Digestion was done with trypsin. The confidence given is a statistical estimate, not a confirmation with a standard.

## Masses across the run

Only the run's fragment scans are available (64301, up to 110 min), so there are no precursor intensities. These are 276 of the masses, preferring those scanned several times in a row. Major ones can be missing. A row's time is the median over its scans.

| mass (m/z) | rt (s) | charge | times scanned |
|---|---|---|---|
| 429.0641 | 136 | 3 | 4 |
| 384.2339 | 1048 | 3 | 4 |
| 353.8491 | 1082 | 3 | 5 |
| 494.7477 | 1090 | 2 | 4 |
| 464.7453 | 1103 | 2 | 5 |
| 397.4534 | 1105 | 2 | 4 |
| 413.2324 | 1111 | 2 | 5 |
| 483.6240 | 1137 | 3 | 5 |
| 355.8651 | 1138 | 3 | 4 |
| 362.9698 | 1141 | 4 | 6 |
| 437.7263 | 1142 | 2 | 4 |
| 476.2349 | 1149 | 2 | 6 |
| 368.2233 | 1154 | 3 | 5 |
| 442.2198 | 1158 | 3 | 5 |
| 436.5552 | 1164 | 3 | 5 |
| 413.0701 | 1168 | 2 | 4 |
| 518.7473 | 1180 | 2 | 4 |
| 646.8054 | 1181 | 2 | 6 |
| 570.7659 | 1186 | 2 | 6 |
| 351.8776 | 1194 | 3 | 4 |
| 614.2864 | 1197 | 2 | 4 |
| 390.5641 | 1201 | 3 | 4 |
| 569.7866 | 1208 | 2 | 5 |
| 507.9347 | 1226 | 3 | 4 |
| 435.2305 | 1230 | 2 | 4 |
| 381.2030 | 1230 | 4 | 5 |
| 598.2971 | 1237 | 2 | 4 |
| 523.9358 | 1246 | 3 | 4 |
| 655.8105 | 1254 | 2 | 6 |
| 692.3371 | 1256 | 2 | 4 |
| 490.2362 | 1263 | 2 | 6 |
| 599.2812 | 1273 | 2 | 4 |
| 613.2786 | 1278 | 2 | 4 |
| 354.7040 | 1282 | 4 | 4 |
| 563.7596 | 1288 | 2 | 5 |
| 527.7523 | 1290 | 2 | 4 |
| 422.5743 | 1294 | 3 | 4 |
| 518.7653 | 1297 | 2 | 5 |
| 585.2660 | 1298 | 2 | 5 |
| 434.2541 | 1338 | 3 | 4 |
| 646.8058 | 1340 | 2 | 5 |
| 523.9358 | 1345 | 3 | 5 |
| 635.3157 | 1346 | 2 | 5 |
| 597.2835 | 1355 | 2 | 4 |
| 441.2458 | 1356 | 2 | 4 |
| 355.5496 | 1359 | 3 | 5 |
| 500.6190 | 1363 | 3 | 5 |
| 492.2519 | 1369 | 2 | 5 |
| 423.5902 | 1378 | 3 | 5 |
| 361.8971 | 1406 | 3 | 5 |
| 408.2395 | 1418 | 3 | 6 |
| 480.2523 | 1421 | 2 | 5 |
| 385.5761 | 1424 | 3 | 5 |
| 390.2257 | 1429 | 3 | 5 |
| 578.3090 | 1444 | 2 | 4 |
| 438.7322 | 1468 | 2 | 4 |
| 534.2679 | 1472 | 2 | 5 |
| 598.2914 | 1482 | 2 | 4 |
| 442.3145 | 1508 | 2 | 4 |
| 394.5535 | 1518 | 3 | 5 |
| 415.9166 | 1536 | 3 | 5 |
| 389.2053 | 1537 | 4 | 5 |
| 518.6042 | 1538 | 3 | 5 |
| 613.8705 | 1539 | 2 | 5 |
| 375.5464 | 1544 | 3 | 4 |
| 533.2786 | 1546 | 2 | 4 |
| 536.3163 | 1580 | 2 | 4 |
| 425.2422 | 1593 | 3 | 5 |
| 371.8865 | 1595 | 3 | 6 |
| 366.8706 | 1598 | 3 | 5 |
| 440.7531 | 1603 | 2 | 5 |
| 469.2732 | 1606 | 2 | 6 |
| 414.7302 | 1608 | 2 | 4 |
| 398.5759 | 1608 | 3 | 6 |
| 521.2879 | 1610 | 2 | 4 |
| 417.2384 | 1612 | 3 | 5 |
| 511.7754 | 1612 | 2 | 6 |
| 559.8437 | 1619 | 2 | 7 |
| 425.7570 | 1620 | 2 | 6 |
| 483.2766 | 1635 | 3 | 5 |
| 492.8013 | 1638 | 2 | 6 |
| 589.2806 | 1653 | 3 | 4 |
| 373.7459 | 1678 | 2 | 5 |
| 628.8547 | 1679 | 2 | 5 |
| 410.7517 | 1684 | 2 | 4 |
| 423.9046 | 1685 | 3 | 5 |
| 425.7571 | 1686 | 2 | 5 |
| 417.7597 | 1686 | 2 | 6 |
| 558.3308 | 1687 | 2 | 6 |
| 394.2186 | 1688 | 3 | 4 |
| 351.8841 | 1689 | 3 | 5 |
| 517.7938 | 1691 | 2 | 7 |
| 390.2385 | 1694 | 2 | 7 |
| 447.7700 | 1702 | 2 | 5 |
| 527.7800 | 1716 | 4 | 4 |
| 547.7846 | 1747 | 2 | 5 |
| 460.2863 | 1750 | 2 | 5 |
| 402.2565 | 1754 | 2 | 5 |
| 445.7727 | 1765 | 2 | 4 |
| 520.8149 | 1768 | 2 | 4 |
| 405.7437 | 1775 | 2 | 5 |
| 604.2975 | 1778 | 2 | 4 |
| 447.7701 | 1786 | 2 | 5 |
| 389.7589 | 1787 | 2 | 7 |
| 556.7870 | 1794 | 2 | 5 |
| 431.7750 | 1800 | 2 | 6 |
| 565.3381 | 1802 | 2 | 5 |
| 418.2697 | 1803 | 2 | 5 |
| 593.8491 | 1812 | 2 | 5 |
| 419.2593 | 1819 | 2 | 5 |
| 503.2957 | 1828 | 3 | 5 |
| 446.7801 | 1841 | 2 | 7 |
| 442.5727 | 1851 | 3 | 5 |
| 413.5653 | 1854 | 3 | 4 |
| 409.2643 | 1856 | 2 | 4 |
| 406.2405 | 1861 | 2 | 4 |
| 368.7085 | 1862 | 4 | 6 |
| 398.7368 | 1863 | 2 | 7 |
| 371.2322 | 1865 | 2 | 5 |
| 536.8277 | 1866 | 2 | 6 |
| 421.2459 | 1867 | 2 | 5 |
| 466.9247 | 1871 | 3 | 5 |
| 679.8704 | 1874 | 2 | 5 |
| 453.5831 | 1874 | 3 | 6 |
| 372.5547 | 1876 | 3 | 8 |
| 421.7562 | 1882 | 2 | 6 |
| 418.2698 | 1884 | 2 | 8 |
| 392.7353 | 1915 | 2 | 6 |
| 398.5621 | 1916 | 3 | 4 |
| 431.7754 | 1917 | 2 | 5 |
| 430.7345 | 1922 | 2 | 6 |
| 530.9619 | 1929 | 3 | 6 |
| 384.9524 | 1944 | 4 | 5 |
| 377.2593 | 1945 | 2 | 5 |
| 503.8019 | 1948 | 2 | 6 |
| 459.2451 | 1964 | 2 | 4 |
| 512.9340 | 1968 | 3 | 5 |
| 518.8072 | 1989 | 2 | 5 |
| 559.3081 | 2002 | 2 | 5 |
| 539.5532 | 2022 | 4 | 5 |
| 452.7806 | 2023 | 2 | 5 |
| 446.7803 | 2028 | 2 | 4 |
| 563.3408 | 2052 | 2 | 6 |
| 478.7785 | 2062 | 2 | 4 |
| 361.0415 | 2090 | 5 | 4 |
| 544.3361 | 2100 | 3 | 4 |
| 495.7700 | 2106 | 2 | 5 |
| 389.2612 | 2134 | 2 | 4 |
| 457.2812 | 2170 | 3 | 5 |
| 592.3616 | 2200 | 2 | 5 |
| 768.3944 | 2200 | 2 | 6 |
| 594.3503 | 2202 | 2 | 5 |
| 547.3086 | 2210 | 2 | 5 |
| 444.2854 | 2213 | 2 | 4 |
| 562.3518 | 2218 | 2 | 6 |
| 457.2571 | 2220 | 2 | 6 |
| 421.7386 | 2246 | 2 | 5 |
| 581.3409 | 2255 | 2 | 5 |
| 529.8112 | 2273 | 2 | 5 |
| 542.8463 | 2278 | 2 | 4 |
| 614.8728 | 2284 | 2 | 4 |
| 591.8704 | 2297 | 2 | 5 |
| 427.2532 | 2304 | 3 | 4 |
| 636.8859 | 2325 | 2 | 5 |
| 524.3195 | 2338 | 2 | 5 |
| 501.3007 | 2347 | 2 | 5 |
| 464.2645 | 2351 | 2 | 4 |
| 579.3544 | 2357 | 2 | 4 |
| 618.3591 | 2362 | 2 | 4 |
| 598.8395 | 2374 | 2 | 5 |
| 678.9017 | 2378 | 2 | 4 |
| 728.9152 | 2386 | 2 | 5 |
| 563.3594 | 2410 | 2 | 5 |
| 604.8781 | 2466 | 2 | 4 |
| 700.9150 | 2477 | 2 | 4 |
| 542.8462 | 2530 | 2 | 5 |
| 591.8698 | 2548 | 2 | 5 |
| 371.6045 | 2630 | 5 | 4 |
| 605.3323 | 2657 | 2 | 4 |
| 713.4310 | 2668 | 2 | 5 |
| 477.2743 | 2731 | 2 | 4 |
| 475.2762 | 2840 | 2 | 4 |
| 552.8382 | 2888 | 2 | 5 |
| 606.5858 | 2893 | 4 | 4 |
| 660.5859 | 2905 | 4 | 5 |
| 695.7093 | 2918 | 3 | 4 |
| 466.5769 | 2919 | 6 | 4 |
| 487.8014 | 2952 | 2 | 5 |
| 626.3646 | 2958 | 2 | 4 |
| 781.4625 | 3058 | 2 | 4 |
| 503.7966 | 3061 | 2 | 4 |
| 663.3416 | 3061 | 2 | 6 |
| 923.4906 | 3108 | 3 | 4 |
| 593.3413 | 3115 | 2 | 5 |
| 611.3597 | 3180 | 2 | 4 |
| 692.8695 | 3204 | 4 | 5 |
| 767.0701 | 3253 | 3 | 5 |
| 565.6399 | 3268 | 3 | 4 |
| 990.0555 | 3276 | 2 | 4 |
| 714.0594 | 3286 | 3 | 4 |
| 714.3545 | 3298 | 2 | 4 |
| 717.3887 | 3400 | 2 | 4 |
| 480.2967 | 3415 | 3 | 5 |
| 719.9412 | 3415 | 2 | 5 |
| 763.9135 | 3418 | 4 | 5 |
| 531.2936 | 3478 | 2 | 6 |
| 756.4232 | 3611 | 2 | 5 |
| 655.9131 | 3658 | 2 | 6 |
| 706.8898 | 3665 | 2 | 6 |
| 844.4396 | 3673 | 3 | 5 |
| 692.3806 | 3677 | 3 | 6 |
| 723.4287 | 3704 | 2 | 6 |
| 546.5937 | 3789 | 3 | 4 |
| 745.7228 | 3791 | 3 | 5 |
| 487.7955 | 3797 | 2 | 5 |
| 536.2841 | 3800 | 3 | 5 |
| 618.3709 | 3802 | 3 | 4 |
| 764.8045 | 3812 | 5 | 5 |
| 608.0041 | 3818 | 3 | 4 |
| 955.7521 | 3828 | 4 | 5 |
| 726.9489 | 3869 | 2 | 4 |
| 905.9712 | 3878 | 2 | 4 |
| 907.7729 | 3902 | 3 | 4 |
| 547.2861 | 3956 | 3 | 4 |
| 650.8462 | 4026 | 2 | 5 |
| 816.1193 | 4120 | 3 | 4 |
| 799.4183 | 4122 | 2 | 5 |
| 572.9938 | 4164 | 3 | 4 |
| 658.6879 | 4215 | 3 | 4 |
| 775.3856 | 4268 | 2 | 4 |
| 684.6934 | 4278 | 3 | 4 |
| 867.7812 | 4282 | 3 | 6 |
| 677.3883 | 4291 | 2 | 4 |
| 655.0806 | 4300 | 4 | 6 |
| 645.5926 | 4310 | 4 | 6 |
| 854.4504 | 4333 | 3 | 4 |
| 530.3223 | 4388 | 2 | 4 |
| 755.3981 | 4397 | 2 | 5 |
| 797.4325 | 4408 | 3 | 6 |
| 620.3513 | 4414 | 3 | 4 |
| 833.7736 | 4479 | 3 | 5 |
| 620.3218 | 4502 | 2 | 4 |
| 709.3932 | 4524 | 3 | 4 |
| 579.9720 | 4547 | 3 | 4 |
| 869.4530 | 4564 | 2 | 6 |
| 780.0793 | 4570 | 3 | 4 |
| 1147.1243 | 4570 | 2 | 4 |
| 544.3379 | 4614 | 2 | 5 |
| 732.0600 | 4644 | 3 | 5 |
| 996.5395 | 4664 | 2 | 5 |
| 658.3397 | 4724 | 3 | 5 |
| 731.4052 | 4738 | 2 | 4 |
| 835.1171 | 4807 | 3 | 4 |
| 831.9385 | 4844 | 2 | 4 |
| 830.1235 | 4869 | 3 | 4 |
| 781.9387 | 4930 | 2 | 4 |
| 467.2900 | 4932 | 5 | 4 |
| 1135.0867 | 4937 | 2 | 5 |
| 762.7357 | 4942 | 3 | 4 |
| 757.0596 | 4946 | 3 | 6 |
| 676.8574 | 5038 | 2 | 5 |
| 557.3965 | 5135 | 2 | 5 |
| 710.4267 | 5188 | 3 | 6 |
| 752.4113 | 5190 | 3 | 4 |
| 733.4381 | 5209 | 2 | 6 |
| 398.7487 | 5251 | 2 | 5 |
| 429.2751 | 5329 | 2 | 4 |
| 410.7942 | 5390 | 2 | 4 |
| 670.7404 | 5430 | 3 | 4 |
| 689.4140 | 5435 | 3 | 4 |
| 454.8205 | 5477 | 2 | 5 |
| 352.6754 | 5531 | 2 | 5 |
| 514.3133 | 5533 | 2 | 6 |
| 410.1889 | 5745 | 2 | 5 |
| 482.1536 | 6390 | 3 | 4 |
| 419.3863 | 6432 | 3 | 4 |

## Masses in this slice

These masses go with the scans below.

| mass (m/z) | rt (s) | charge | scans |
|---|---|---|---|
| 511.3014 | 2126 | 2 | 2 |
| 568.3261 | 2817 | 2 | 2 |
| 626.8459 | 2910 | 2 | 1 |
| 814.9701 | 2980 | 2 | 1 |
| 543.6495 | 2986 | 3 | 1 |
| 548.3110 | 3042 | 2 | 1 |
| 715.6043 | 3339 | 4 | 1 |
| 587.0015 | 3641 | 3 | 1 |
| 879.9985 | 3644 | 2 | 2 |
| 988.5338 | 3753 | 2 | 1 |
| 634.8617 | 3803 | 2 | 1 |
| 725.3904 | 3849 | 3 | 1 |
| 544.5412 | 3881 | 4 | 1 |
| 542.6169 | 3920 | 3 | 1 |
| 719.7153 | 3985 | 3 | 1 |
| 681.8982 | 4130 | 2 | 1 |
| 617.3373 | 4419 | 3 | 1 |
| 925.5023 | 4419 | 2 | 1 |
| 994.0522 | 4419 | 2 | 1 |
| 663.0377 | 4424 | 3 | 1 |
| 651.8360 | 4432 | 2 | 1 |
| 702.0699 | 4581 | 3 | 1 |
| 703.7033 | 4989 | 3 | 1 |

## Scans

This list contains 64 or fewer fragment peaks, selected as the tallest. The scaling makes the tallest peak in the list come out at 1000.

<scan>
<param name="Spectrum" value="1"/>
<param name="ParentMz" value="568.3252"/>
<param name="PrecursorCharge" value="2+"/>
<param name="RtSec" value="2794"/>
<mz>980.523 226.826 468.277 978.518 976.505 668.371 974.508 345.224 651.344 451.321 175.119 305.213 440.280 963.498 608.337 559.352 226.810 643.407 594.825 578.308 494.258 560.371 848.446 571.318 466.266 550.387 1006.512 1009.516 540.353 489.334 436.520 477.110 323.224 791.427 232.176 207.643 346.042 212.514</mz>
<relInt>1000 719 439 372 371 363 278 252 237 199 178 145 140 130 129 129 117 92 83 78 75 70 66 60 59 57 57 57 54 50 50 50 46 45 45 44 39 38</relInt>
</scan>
Peak assignments: 175.12 is y1 +R, 345.22 is y3 +GI, 571.32 is y5 +PE, 668.37 is y6 +P, 468.28 is b1 +(tmtpro)-Y, 791.43 is b4 +PPE, 848.45 is b5 +G, 651.34 is y6-NH3, 440.28 is a1, 494.26 is internal PPEGI, 305.21 is whole tag
Ranking: {"(tmtpro)-YPPEGIR": "98%"}

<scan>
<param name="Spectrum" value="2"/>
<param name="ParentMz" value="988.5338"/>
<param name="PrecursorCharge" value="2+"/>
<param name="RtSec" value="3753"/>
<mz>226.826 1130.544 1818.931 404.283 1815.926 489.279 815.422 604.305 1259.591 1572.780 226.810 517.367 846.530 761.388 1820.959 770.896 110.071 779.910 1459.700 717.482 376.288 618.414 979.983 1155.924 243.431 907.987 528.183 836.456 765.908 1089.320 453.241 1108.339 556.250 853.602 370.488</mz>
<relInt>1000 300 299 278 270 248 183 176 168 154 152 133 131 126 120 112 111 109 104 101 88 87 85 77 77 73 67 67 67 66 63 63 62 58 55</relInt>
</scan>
Peak assignments: 489.28 is y4, 604.31 is y5 +D, 1130.54 is y10, 1259.59 is y11 +E, 1459.70 is y13 +TV, 1572.78 is y14 +L, 404.28 is b1 +(tmtpro)-V, 517.37 is b2 +L, 618.41 is b3 +T, 717.48 is b4 +V, 846.53 is b5 +E, 376.29 is a1
Ranking: {"(tmtpro)-VLTVEPVQSDDTNVR": "99%"}

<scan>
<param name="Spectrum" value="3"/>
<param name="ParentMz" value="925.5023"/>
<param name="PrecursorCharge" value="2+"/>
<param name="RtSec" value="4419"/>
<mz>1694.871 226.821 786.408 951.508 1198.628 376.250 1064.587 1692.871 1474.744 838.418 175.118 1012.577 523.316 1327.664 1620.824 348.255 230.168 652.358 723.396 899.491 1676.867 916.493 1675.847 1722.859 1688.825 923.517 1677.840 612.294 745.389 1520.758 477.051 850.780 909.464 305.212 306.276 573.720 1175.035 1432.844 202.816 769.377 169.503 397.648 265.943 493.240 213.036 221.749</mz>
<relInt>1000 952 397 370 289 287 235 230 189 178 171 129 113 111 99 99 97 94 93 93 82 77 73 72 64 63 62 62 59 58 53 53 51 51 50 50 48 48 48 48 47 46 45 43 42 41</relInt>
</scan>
Peak assignments: 175.12 is y1 +R, 786.41 is y7, 899.49 is y8 +I, 1012.58 is y9 +L, 1198.63 is y11 +GE, 1327.66 is y12 +E, 1474.74 is y13 +F, 376.25 is b1 +(tmtpro)-A, 523.32 is b2 +F, 652.36 is b3 +E, 838.42 is b5 +GE, 951.51 is b6 +L, 1064.59 is b7 +I, 769.38 is y7-NH3, 348.26 is a1, 916.49 is prec-H2O++, 612.29 is internal PASQID, 305.21 is whole tag
Ranking: {"(tmtpro)-AFEGELIPASQIDR": "99%"}

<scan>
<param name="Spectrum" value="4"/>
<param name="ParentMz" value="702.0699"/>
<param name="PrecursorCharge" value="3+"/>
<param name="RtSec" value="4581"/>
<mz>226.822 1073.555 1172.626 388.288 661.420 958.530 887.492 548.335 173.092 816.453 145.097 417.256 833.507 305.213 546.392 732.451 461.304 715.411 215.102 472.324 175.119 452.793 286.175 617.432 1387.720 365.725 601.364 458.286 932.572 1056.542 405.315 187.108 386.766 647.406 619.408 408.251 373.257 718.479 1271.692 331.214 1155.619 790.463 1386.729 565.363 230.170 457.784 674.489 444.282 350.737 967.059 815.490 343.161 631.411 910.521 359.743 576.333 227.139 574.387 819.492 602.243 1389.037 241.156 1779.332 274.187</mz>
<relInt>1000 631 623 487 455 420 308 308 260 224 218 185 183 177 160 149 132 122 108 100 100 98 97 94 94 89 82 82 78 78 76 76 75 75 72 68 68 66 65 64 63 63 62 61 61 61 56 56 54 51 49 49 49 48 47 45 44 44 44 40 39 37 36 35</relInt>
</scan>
Peak assignments: 175.12 is y1 +R, 274.19 is y2 +V, 373.26 is y3 +V, 472.32 is y4 +V, 601.36 is y5 +E, 715.41 is y6 +N, 816.45 is y7 +T, 887.49 is y8 +A, 958.53 is y9 +A, 1073.56 is y10 +D, 1172.63 is y11 +V, 1271.69 is y12 +V, 1386.73 is y13 +D, 173.09 is b2 +TA, 286.18 is b3 +L, 718.48 is b4 +K(tmtpro), 359.74 is b4++, 833.51 is b5 +D, 417.26 is b5++, 932.57 is b6 +V, 1056.54 is y10-NH3, 350.74 is b4-H2O++, 815.49 is b5-H2O, 408.25 is b5-H2O++, 457.78 is b6-H2O++, 145.10 is a2, 187.11 is internal DV-CO, 215.10 is internal DV, 343.16 is internal NEV, 546.39 is internal LK(tmtpro), 548.34 is internal K(tmtpro)D, 617.43 is internal ALK(tmtpro), 647.41 is internal K(tmtpro)DV, 661.42 is internal LK(tmtpro)D, 305.21 is whole tag
Ranking: {"TALK(tmtpro)DVVDAATNEVVVR": "99%"}

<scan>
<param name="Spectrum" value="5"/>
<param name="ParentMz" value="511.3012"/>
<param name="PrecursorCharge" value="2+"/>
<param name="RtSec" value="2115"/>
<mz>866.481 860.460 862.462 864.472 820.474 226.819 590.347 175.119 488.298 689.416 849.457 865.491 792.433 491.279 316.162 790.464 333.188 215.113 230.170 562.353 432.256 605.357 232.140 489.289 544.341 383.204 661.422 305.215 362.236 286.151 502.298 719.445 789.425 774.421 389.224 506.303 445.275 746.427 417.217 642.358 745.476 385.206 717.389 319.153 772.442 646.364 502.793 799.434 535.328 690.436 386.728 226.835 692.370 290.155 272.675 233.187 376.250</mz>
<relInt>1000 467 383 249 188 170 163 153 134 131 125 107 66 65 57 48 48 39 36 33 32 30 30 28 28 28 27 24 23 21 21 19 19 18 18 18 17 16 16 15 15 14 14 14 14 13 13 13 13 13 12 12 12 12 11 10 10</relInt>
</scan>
Peak assignments: 175.12 is y1 +R, 232.14 is y2 +G, 333.19 is y3 +T, 432.26 is y4 +V, 590.35 is b3 +(tmtpro)-DIG, 689.42 is b4 +V, 790.46 is b5 +T, 215.11 is y2-NH3, 316.16 is y3-NH3, 562.35 is a3, 661.42 is a4, 502.30 is prec-H2O++, 502.79 is prec-NH3++, 305.22 is whole tag
Ranking: {"(tmtpro)-DIGVTGR": "40%"}

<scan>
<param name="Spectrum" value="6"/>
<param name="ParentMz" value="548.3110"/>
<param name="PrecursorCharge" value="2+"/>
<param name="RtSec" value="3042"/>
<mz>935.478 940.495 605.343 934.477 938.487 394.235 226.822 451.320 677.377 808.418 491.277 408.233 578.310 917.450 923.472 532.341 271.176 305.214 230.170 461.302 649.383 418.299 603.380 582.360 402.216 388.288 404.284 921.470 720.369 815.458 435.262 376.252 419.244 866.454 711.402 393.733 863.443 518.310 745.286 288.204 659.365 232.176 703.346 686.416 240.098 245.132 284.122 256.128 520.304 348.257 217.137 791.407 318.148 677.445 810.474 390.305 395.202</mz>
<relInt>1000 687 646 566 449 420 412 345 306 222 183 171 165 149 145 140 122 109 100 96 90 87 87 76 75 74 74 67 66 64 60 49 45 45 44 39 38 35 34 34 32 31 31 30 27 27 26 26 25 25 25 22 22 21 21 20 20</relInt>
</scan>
Peak assignments: 288.20 is y2 +LR, 419.24 is y3 +M, 518.31 is y4 +V, 605.34 is y5 +S, 720.37 is y6 +D, 376.25 is b1 +(tmtpro)-A, 491.28 is b2 +D, 578.31 is b3 +S, 677.38 is b4 +V, 808.42 is b5 +M, 271.18 is y2-NH3, 402.22 is y3-NH3, 703.35 is y6-NH3, 659.37 is b4-H2O, 348.26 is a1, 649.38 is a4, 318.15 is internal SVM, 305.21 is whole tag
Ranking: {"(tmtpro)-ADSVMLR": "98%"}

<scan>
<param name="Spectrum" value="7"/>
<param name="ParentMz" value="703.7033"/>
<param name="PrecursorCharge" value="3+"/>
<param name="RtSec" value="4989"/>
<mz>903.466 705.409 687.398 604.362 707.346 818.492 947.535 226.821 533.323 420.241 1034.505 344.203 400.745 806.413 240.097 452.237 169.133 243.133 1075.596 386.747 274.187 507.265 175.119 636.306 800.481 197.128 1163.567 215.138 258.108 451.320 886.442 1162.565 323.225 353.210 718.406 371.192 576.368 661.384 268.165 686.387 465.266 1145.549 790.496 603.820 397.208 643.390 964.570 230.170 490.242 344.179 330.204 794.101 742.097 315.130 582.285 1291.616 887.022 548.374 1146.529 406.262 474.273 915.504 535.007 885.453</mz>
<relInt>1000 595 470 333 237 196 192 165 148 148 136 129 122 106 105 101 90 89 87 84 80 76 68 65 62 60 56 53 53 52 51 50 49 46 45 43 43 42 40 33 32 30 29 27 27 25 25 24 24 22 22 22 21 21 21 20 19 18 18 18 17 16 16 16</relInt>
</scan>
Peak assignments: 175.12 is y1 +R, 507.27 is y4 +NAF, 636.31 is y5 +E, 707.35 is y6 +A, 806.41 is y7 +V, 903.47 is y8 +P, 452.24 is y8++, 1034.51 is y9 +M, 1162.57 is y10 +Q, 1291.62 is y11 +E, 420.24 is b1 +(tmtpro)-D, 533.32 is b2 +L, 604.36 is b3 +A, 705.41 is b4 +T, 818.49 is b5 +L, 947.54 is b6 +E, 1075.60 is b7 +Q, 490.24 is y4-NH3, 885.45 is y8-H2O, 886.44 is y8-NH3, 1145.55 is y10-NH3, 687.40 is b4-H2O, 800.48 is b5-H2O, 576.37 is a3, 790.50 is a5, 169.13 is internal PV-CO, 197.13 is internal PV, 215.14 is internal TL, 240.10 is internal EQ-H2O, 243.13 is internal LE, 258.11 is internal EQ, 268.17 is internal PVA, 315.13 is internal AEN, 344.18 is internal TLE, 371.19 is internal LEQ, 397.21 is internal PVAE, 582.29 is internal PVAENA, 1163.57 is y10 M+1
Ranking: {"(tmtpro)-DLATLEQMPVAENAFR": "99%"}

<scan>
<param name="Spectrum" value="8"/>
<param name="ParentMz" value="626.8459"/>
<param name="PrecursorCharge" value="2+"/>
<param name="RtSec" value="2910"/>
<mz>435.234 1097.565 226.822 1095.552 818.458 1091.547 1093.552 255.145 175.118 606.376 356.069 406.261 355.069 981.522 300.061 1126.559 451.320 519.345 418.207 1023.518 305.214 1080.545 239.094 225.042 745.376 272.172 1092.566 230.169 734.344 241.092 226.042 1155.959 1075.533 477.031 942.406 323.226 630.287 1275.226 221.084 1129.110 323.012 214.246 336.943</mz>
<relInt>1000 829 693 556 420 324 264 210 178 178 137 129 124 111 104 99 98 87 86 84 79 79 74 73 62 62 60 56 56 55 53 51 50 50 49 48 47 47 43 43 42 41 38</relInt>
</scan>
Peak assignments: 175.12 is y1 +R, 272.17 is y2 +P, 435.23 is y3 +Y, 734.34 is y6 +SPD, 406.26 is b1 +(tmtpro)-T, 519.35 is b2 +L, 606.38 is b3 +S, 818.46 is b5 +PD, 981.52 is b6 +Y, 255.15 is y2-NH3, 418.21 is y3-NH3, 630.29 is y5-NH3, 305.21 is whole tag
Ranking: {"(tmtpro)-TLSPDYPR": "99%"}

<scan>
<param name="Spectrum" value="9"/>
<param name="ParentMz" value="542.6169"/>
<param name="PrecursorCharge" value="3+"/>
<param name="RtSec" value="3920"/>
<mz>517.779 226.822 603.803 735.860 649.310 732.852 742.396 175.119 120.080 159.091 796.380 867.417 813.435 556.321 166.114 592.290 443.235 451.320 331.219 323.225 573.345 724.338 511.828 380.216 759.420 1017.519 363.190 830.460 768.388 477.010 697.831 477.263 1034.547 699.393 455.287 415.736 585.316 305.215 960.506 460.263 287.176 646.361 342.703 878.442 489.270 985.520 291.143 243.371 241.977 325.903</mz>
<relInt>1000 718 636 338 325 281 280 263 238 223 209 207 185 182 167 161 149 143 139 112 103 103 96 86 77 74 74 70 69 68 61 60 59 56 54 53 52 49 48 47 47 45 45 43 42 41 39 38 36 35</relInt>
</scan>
Peak assignments: 175.12 is y1 +R, 331.22 is y2 +R, 166.11 is y2++, 460.26 is y3 +E, 573.35 is y4 +I, 287.18 is y4++, 759.42 is y5 +W, 380.22 is y5++, 830.46 is y6 +A, 415.74 is y6++, 489.27 is y7++ +F, 1034.55 is y8 +G, 517.78 is y8++, 603.80 is y10++ +GD, 477.26 is b2 +(tmtpro)-DG, 592.29 is b3 +D, 649.31 is b4 +G, 796.38 is b5 +F, 867.42 is b6 +A, 443.24 is y3-NH3, 556.32 is y4-NH3, 742.40 is y5-NH3, 813.44 is y6-NH3, 960.51 is y7-NH3, 1017.52 is y8-NH3, 768.39 is a5, 585.32 is internal WIER, 120.08 is imm(F), 159.09 is imm(W), 305.22 is whole tag
Ranking: {"(tmtpro)-DGDGFAWIERR": "85%", "(tmtpro)-DGDGFAWLERR": "10%"}

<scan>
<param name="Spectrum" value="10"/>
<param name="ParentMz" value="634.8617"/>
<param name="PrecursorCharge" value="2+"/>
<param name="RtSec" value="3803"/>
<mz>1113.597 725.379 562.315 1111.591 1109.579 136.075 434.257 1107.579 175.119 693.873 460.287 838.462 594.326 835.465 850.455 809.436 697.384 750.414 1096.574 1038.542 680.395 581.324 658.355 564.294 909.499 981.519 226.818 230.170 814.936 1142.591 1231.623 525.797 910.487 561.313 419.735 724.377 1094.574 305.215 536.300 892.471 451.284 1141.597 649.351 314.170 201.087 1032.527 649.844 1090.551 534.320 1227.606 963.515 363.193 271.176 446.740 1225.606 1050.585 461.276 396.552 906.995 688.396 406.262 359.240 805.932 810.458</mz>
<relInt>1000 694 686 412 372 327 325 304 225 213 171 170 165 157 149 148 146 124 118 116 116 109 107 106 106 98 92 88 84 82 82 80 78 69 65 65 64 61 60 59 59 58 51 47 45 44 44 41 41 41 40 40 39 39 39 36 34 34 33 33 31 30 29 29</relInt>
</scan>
Peak assignments: 175.12 is y1 +R, 359.24 is y3 +AL, 460.29 is y4 +T, 688.40 is y6 +VE, 835.47 is y7 +F, 434.26 is b1 +(tmtpro)-E, 581.32 is b2 +F, 680.40 is b3 +V, 809.44 is b4 +E, 910.49 is b5 +T, 981.52 is b6 +A, 271.18 is y2-NH3, 892.47 is b5-H2O, 963.52 is b6-H2O, 406.26 is a1, 305.22 is whole tag
Ranking: {"(tmtpro)-EFVETALR": "99%"}
Likely co-fragmented peptide: (tmtpro)-EQYLAELAQHEQEGK(tmtpro)R, charge 4, m/z 635.10; its peaks: 562.32 is b2, 725.38 is b3, 838.46 is b4, 909.50 is b5, 1038.54 is b6, 1050.59 is y6

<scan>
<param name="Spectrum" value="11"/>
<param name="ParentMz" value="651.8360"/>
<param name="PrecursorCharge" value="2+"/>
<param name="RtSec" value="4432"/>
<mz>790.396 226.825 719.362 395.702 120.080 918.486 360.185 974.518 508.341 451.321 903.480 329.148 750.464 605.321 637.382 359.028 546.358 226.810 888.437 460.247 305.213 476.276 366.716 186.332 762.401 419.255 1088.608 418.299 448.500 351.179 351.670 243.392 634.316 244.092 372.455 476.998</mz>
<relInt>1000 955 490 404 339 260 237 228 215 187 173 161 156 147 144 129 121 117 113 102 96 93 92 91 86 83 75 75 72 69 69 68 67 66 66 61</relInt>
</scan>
Peak assignments: 329.15 is y2 +FY, 419.26 is b1 +(tmtpro)-N, 476.28 is b2 +G, 605.32 is b3 +E, 719.36 is b4 +N, 790.40 is b5 +A, 903.48 is b6 +L, 974.52 is b7 +A, 762.40 is a5, 120.08 is imm(F), 305.21 is whole tag
Ranking: {"(tmtpro)-NGENALAFY": "99%"}

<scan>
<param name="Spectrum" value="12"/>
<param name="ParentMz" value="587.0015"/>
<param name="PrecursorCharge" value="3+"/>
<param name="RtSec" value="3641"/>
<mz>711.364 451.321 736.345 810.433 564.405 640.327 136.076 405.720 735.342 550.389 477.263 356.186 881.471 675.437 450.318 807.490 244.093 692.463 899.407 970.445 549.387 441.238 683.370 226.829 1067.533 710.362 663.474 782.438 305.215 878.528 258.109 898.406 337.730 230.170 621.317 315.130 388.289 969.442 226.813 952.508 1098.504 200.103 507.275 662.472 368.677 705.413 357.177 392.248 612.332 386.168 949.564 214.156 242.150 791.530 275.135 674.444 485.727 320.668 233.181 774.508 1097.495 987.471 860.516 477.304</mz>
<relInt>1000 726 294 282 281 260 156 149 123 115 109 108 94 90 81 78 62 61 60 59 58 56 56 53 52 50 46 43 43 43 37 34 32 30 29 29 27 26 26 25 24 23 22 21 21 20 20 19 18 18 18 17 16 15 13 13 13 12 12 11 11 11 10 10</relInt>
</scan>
Peak assignments: 451.32 is y1 +K(tmtpro), 564.41 is y2 +L, 692.46 is y3 +Q, 807.49 is y4 +D, 878.53 is y5 +A, 949.56 is y6 +A, 477.26 is b2 +(tmtpro)-GD, 640.33 is b3 +Y, 711.36 is b4 +A, 810.43 is b5 +V, 881.47 is b6 +A, 952.51 is b7 +A, 1067.53 is b8 +D, 675.44 is y3-NH3, 860.52 is y5-H2O, 612.33 is a3, 683.37 is a4, 782.44 is a5, 214.16 is internal QL-CO, 242.15 is internal QL, 244.09 is internal DQ, 258.11 is internal AAD, 315.13 is internal ADQ, 357.18 is internal DQL, 386.17 is internal AADQ, 136.08 is imm(Y), 305.22 is whole tag
Ranking: {"(tmtpro)-GDYAVAADQLK(tmtpro)": "99%"}
Likely co-fragmented peptide: (tmtpro)-SDNDYAQLVK(tmtpro), charge 3, m/z 587.66; its peaks: 507.28 is b2, 550.39 is y2, 621.32 is b3, 663.47 is y3, 736.35 is b4, 791.53 is y4, 899.41 is b5, 970.45 is b6, 1098.50 is b7

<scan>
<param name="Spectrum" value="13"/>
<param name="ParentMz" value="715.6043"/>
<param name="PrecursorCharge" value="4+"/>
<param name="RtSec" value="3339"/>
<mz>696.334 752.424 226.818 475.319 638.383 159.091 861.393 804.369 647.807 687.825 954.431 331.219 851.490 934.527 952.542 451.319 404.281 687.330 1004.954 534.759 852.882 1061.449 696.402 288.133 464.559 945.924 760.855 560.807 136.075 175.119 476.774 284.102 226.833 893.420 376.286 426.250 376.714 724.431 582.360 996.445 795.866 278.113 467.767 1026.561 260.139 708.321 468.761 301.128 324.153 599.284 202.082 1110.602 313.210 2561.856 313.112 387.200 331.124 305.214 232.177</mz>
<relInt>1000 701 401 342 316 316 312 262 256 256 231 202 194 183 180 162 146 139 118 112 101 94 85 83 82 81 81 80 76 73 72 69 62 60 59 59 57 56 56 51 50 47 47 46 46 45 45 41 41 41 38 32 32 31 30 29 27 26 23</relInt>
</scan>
Peak assignments: 175.12 is y1 +R, 331.22 is y2 +R, 534.76 is y9++, 599.28 is y10++ +E, 647.81 is y11++ +P, 696.33 is y12++ +P, 464.56 is y12+++, 760.86 is y13++ +E, 804.37 is y14++ +S, 861.39 is y15++ +N, 954.43 is y16++ +W, 1004.95 is y17++ +T, 404.28 is b1 +(tmtpro)-V, 475.32 is b2 +A, 638.38 is b3 +Y, 752.42 is b4 +N, 851.49 is b5 +V, 952.54 is b6 +T, 313.21 is y2-H2O, 893.42 is y7-NH3, 687.33 is y12-H2O++, 687.83 is y12-NH3++, 795.87 is y14-NH3++, 852.88 is y15-NH3++, 945.92 is y16-NH3++, 996.45 is y17-NH3++, 934.53 is b6-H2O, 376.29 is a1, 724.43 is a4, 202.08 is internal NS, 260.14 is internal TW-CO, 278.11 is internal YN, 288.13 is internal TW, 301.13 is internal WN, 313.11 is internal NSE-H2O, 324.15 is internal EPP, 331.12 is internal NSE, 387.20 is internal VTW, 136.08 is imm(Y), 159.09 is imm(W), 305.21 is whole tag
Ranking: {"(tmtpro)-VAYNVTWNSEPPESAPEHTDRR": "99%"}

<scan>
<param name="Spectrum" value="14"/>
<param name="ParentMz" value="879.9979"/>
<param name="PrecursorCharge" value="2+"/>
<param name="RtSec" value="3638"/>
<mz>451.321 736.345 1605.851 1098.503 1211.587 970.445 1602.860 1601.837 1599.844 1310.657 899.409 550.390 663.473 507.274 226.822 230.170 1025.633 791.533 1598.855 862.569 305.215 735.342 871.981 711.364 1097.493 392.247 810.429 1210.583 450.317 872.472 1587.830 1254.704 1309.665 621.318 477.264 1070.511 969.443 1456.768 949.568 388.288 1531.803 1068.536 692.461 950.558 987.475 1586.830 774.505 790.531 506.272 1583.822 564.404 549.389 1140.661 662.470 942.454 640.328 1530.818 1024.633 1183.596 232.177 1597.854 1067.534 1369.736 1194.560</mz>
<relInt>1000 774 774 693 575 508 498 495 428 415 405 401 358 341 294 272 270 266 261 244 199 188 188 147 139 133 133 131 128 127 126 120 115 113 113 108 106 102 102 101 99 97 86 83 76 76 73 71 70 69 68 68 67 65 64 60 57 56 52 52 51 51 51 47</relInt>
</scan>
The same neutral mass as scan 12, in a different charge state and at about the same time. Recurring here: that scan's b3, b4, b5, b8, y1, y2, y3 and y6.
Peak assignments: 451.32 is y1 +K(tmtpro), 564.40 is y2 +L, 692.46 is y3 +Q, 949.57 is y6 +AAD, 477.26 is b2 +(tmtpro)-GD, 640.33 is b3 +Y, 711.36 is b4 +A, 810.43 is b5 +V, 1067.53 is b8 +AAD, 305.22 is whole tag
Ranking: {"(tmtpro)-GDYAVAADQLK(tmtpro)": "90%"}
Likely co-fragmented peptide: (tmtpro)-SDNDYAQLVK(tmtpro), charge 2, m/z 880.99; its peaks: 507.27 is b2, 550.39 is y2, 621.32 is b3, 663.47 is y3, 736.35 is b4, 791.53 is y4, 862.57 is y5, 899.41 is b5, 970.45 is b6, 1025.63 is y6, 1098.50 is b7, 1140.66 is y7, 1211.59 is b8, 1254.70 is y8, 1310.66 is b9, 1369.74 is y9

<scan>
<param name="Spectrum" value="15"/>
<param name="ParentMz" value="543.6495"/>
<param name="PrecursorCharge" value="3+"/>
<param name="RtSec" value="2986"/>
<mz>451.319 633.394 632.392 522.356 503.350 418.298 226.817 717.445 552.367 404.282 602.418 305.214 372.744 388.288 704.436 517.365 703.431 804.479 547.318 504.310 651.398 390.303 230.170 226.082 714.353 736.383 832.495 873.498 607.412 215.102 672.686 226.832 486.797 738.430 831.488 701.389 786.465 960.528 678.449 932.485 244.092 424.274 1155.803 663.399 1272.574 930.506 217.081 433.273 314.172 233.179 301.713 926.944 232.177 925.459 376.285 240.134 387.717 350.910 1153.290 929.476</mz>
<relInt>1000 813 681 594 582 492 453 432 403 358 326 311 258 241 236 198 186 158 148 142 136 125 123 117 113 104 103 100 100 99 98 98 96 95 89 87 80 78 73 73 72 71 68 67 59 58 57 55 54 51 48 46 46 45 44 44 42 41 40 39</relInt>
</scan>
Peak assignments: 451.32 is y1 +K(tmtpro), 522.36 is y2 +A, 651.40 is y3 +E, 738.43 is y4 +S, 404.28 is b1 +(tmtpro)-V, 503.35 is b2 +V, 602.42 is b3 +V, 717.45 is b4 +D, 804.48 is b5 +S, 633.39 is y3-H2O, 786.47 is b5-H2O, 873.50 is b6-H2O, 960.53 is b7-H2O, 376.29 is a1, 215.10 is internal VD, 217.08 is internal SE, 314.17 is internal VVD, 305.21 is whole tag
Ranking: {"(tmtpro)-VVVDSSSEAK(tmtpro)": "99%"}

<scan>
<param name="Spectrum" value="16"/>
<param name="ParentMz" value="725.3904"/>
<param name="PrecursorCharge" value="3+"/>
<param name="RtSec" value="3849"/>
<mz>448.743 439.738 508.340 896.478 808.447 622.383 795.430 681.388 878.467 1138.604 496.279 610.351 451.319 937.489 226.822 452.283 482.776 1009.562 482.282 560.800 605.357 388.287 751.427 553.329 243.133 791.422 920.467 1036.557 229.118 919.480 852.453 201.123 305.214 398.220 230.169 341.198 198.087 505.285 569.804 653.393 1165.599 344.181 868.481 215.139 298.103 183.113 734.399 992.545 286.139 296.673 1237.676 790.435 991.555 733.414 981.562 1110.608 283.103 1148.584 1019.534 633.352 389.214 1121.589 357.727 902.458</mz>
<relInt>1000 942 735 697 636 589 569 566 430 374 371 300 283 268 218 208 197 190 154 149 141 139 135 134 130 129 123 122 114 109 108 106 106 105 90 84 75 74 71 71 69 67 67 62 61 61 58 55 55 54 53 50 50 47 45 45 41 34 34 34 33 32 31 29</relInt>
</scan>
Peak assignments: 451.32 is y1 +K(tmtpro), 508.34 is y2 +G, 622.38 is y3 +N, 751.43 is y4 +E, 808.45 is y5 +G, 937.49 is y6 +E, 1036.56 is y7 +V, 1165.60 is y8 +E, 452.28 is b1 +(tmtpro)-F, 553.33 is b2 +T, 610.35 is b3 +G, 681.39 is b4 +A, 795.43 is b5 +N, 896.48 is b6 +T, 1009.56 is b7 +L, 1138.60 is b8 +E, 1237.68 is b9 +V, 605.36 is y3-NH3, 733.41 is y4-H2O, 734.40 is y4-NH3, 790.44 is y5-H2O, 791.42 is y5-NH3, 919.48 is y6-H2O, 920.47 is y6-NH3, 1019.53 is y7-NH3, 878.47 is b6-H2O, 991.56 is b7-H2O, 653.39 is a4, 868.48 is a6, 981.56 is a7, 1110.61 is a8, 201.12 is internal EV-CO, 215.14 is internal TL, 229.12 is internal EV, 243.13 is internal LE, 286.14 is internal VEG, 344.18 is internal TLE, 305.21 is whole tag
Ranking: {"(tmtpro)-FTGANTLEVEGENGK(tmtpro)": "99%"}

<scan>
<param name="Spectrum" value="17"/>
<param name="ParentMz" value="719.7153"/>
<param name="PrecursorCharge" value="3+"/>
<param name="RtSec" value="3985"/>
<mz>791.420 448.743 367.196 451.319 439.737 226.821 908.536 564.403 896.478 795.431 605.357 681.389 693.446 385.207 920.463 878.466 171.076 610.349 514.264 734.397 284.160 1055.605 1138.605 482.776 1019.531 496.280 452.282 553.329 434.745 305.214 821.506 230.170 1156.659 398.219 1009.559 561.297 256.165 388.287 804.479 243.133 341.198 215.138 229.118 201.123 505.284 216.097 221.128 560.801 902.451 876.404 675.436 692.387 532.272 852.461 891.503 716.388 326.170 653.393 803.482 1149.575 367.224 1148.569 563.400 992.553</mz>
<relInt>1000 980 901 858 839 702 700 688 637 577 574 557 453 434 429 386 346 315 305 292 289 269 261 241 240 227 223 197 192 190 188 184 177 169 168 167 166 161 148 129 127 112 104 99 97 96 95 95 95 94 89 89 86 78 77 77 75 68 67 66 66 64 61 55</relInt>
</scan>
Relative to scan 16, the neutral mass is about 17.03 Da lighter. Recurring here: scan 16's b2, b3, b4, b5, b6, b7, b8 and y1. Moved by the same mass: that scan's y3 to 605.36, y4 to 734.40, y5 to 791.42, y6 to 920.46, y7 to 1019.53.
Peak assignments: 451.32 is y1 +K(tmtpro), 605.36 is y3 +N(-nh3)G, 734.40 is y4 +E, 791.42 is y5 +G, 920.46 is y6 +E, 1019.53 is y7 +V, 1148.57 is y8 +E, 452.28 is b1 +(tmtpro)-F, 553.33 is b2 +T, 610.35 is b3 +G, 681.39 is b4 +A, 795.43 is b5 +N, 896.48 is b6 +T, 1009.56 is b7 +L, 1138.61 is b8 +E, 716.39 is y4-H2O, 902.45 is y6-H2O, 878.47 is b6-H2O, 653.39 is a4, 305.21 is whole tag, 1149.58 is y8 M+1
Ranking: {"(tmtpro)-FTGANTLEVEGEN(-nh3)GK(tmtpro)": "75%"}

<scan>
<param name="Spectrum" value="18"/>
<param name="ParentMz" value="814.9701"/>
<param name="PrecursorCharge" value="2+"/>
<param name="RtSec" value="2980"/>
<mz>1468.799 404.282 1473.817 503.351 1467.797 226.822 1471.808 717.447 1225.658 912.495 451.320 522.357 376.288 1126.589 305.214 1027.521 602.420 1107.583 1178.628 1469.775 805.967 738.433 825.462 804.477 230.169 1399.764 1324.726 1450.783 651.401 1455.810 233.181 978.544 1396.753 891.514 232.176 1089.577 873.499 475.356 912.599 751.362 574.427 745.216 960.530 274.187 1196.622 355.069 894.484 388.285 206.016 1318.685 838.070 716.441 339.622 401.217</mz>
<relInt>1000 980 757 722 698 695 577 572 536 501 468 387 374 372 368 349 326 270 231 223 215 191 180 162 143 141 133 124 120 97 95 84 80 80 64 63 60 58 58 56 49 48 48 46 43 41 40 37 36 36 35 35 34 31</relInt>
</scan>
Same neutral mass as scan 15, in a different charge state and at about the same time. The peaks in common include that scan's b2, b3, b4, b5, y1, y2, y3 and y4.
Peak assignments: 451.32 is y1 +K(tmtpro), 522.36 is y2 +A, 651.40 is y3 +E, 738.43 is y4 +S, 825.46 is y5 +S, 912.50 is y6 +S, 1027.52 is y7 +D, 1126.59 is y8 +V, 1225.66 is y9 +V, 404.28 is b1 +(tmtpro)-V, 503.35 is b2 +V, 602.42 is b3 +V, 717.45 is b4 +D, 804.48 is b5 +S, 891.51 is b6 +S, 978.54 is b7 +S, 1107.58 is b8 +E, 1178.63 is b9 +A, 894.48 is y6-H2O, 873.50 is b6-H2O, 960.53 is b7-H2O, 1089.58 is b8-H2O, 376.29 is a1, 475.36 is a2, 574.43 is a3, 805.97 is prec-H2O++, 305.21 is whole tag
Ranking: {"(tmtpro)-VVVDSSSEAK(tmtpro)": "99%"}

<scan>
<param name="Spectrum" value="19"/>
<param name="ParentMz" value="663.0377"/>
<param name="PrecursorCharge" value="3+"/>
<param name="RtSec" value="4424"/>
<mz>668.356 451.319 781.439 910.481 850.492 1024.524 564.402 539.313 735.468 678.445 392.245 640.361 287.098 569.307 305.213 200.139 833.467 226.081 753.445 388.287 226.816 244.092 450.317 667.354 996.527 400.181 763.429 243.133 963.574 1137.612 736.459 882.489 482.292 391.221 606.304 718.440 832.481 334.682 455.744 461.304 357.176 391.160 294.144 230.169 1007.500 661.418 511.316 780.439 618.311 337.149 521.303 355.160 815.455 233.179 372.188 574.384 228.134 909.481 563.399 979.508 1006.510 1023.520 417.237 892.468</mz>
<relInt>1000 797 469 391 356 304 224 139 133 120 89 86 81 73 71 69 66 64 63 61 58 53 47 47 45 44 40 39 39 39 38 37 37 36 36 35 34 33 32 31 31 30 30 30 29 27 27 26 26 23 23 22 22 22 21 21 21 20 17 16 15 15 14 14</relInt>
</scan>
Peak assignments: 451.32 is y1 +K(tmtpro), 564.40 is y2 +I, 678.45 is y3 +N, 735.47 is y4 +G, 850.49 is y5 +N(deam), 963.57 is y6 +L, 482.29 is y6++, 392.25 is b1 +(tmtpro)-S, 539.31 is b2 +F, 668.36 is b3 +E, 781.44 is b4 +I, 910.48 is b5 +E, 1024.52 is b6 +N, 1137.61 is b7 +L, 661.42 is y3-NH3, 718.44 is y4-NH3, 833.47 is y5-NH3, 417.24 is y5-NH3++, 521.30 is b2-H2O, 763.43 is b4-H2O, 892.47 is b5-H2O, 1006.51 is b6-H2O, 1007.50 is b6-NH3, 511.32 is a2, 640.36 is a3, 753.45 is a4, 882.49 is a5, 996.53 is a6, 200.14 is internal NL-CO, 226.08 is internal EN-H2O, 228.13 is internal NL, 243.13 is internal EI, 244.09 is internal EN, 287.10 is internal N(deam)GN, 357.18 is internal IEN, 400.18 is internal NLN(deam)G, 305.21 is whole tag
Ranking: {"(tmtpro)-SFEIENLN(deam)GNIK(tmtpro)": "99%"}

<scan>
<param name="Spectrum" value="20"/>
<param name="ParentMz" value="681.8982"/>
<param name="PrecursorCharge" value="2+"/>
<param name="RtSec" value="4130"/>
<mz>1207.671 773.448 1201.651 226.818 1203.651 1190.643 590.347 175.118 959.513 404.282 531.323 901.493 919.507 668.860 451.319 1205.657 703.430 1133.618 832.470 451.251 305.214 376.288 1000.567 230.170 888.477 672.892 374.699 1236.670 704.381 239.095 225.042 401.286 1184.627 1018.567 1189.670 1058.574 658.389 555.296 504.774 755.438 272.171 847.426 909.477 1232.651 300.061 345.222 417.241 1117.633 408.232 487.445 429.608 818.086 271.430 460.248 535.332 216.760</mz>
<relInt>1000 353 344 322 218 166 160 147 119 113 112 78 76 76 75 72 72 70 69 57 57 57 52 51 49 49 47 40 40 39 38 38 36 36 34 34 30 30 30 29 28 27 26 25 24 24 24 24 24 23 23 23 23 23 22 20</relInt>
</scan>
Peak assignments: 175.12 is y1 +R, 345.22 is y3 +VA, 531.32 is y5 +SV, 773.45 is y7 +IE, 888.48 is y8 +D, 959.51 is y9 +A, 404.28 is b1 +(tmtpro)-V, 590.35 is b3 +AD, 703.43 is b4 +I, 832.47 is b5 +E, 919.51 is b6 +S, 1018.57 is b7 +V, 1117.63 is b8 +V, 755.44 is y7-H2O, 901.49 is b6-H2O, 1000.57 is b7-H2O, 376.29 is a1, 672.89 is prec-H2O++, 305.21 is whole tag
Ranking: {"(tmtpro)-VADIESVVAR": "99%"}

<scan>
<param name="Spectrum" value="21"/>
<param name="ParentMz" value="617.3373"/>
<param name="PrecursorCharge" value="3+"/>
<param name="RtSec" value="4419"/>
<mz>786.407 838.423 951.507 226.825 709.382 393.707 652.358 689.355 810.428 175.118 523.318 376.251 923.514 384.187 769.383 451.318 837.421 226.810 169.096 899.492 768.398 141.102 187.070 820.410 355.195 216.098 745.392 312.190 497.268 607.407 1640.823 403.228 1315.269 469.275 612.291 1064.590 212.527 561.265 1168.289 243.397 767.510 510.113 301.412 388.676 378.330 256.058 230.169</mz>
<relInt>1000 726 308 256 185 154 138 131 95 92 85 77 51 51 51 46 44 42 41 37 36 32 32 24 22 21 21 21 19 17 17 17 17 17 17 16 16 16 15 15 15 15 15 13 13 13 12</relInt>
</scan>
Same neutral mass as scan 3, at another charge and at about the same time. The peaks in common include that scan's b2, b3, b5, b6, b7, y1, y7 and y8.
Peak assignments: 175.12 is y1 +R, 403.23 is y3 +ID, 689.36 is y6 +ASQ, 786.41 is y7 +P, 393.71 is y7++, 899.49 is y8 +I, 376.25 is b1 +(tmtpro)-A, 523.32 is b2 +F, 652.36 is b3 +E, 709.38 is b4 +G, 838.42 is b5 +E, 951.51 is b6 +L, 1064.59 is b7 +I, 768.40 is y7-H2O, 769.38 is y7-NH3, 820.41 is b5-H2O, 810.43 is a5, 923.51 is a6, 141.10 is internal PA-CO, 169.10 is internal PA, 187.07 is internal EG, 216.10 is internal SQ, 384.19 is internal PASQ, 497.27 is internal PASQI
Ranking: {"(tmtpro)-AFEGELIPASQIDR": "99%"}

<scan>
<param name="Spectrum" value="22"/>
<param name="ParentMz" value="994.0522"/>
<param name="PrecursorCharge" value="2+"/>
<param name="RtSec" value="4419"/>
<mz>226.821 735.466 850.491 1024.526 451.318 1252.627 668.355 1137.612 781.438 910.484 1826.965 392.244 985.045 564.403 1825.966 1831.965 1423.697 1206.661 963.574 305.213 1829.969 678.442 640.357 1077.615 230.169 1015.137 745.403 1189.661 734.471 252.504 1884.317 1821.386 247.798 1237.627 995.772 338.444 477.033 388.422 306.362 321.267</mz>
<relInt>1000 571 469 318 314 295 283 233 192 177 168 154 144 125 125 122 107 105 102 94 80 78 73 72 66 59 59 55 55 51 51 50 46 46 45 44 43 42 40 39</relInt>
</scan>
Same neutral mass as scan 19, in a different charge state and at about the same time. Shared peaks include scan 19's b6, b7, y1, y2, y3, y4, y5 and y6.
Peak assignments: 451.32 is y1 +K(tmtpro), 564.40 is y2 +I, 678.44 is y3 +N, 735.47 is y4 +G, 850.49 is y5 +N(deam), 963.57 is y6 +L, 1077.62 is y7 +N, 1206.66 is y8 +E, 392.24 is b1 +(tmtpro)-S, 668.36 is b3 +FE, 781.44 is b4 +I, 910.48 is b5 +E, 1024.53 is b6 +N, 1137.61 is b7 +L, 1252.63 is b8 +N(deam), 1423.70 is b10 +GN, 640.36 is a3, 985.05 is prec-H2O++, 305.21 is whole tag
Ranking: {"(tmtpro)-SFEIENLN(deam)GNIK(tmtpro)": "99%"}

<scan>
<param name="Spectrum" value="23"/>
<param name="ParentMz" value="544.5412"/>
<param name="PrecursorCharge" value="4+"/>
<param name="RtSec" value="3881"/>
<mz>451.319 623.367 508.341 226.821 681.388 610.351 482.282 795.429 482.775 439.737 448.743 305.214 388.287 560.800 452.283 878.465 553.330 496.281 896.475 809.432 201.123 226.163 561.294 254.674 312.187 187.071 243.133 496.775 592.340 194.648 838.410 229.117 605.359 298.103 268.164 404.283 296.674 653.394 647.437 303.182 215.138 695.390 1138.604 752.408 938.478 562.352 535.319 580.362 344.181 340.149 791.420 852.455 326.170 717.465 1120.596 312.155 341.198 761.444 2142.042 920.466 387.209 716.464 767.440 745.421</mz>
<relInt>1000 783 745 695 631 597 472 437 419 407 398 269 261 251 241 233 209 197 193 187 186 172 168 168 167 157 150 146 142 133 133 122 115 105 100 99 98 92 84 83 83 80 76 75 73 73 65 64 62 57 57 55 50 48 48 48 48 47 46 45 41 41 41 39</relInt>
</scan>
Compared with scan 16, this peptide measures about 0.99 Da heavier. The peaks in common include that scan's b2, b3, b4, b5, b6, b8, y1 and y2. Moved by the same mass: scan 16's y3 to 623.37, y4 to 752.41, y5 to 809.43, y6 to 938.48.
Peak assignments: 451.32 is y1 +K(tmtpro), 226.16 is y1++, 508.34 is y2 +G, 254.67 is y2++, 623.37 is y3 +N(deam), 312.19 is y3++, 752.41 is y4 +E, 809.43 is y5 +G, 938.48 is y6 +E, 452.28 is b1 +(tmtpro)-F, 553.33 is b2 +T, 610.35 is b3 +G, 681.39 is b4 +A, 795.43 is b5 +N, 896.48 is b6 +T, 1138.60 is b8 +LE, 605.36 is y3-H2O, 791.42 is y5-H2O, 920.47 is y6-H2O, 535.32 is b2-H2O, 592.34 is b3-H2O, 878.47 is b6-H2O, 1120.60 is b8-H2O, 653.39 is a4, 767.44 is a5, 187.07 is internal EG, 201.12 is internal EV-CO, 215.14 is internal TL, 229.12 is internal EV, 243.13 is internal LE, 326.17 is internal TLE-H2O, 344.18 is internal TLE, 305.21 is whole tag
Ranking: {"(tmtpro)-FTGANTLEVEGEN(deam)GK(tmtpro)": "99%"}

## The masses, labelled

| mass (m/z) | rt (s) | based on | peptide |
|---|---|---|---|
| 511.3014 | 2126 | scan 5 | (tmtpro)-DIGVTGR (only a guess) |
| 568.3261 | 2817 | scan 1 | (tmtpro)-YPPEGIR |
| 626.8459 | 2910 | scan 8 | (tmtpro)-TLSPDYPR |
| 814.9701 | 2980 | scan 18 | (tmtpro)-VVVDSSSEAK(tmtpro) |
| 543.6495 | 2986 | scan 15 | (tmtpro)-VVVDSSSEAK(tmtpro) |
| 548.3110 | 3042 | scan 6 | (tmtpro)-ADSVMLR |
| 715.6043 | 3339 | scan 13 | (tmtpro)-VAYNVTWNSEPPESAPEHTDRR |
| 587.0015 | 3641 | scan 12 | (tmtpro)-GDYAVAADQLK(tmtpro) |
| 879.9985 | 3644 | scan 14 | (tmtpro)-GDYAVAADQLK(tmtpro) |
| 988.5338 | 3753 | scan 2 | (tmtpro)-VLTVEPVQSDDTNVR |
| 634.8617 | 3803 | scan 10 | (tmtpro)-EFVETALR |
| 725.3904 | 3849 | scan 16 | (tmtpro)-FTGANTLEVEGENGK(tmtpro) |
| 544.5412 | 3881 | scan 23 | (tmtpro)-FTGANTLEVEGEN(deam)GK(tmtpro) |
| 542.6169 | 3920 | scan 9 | (tmtpro)-DGDGFAWIERR |
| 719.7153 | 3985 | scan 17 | (tmtpro)-FTGANTLEVEGEN(-nh3)GK(tmtpro) (uncertain) |
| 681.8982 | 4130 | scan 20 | (tmtpro)-VADIESVVAR |
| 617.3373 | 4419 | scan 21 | (tmtpro)-AFEGELIPASQIDR |
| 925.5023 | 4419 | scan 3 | (tmtpro)-AFEGELIPASQIDR |
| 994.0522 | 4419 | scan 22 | (tmtpro)-SFEIENLN(deam)GNIK(tmtpro) |
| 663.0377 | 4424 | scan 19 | (tmtpro)-SFEIENLN(deam)GNIK(tmtpro) |
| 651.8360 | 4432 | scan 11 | (tmtpro)-NGENALAFY |
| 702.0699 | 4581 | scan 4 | TALK(tmtpro)DVVDAATNEVVVR |
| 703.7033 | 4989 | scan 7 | (tmtpro)-DLATLEQMPVAENAFR |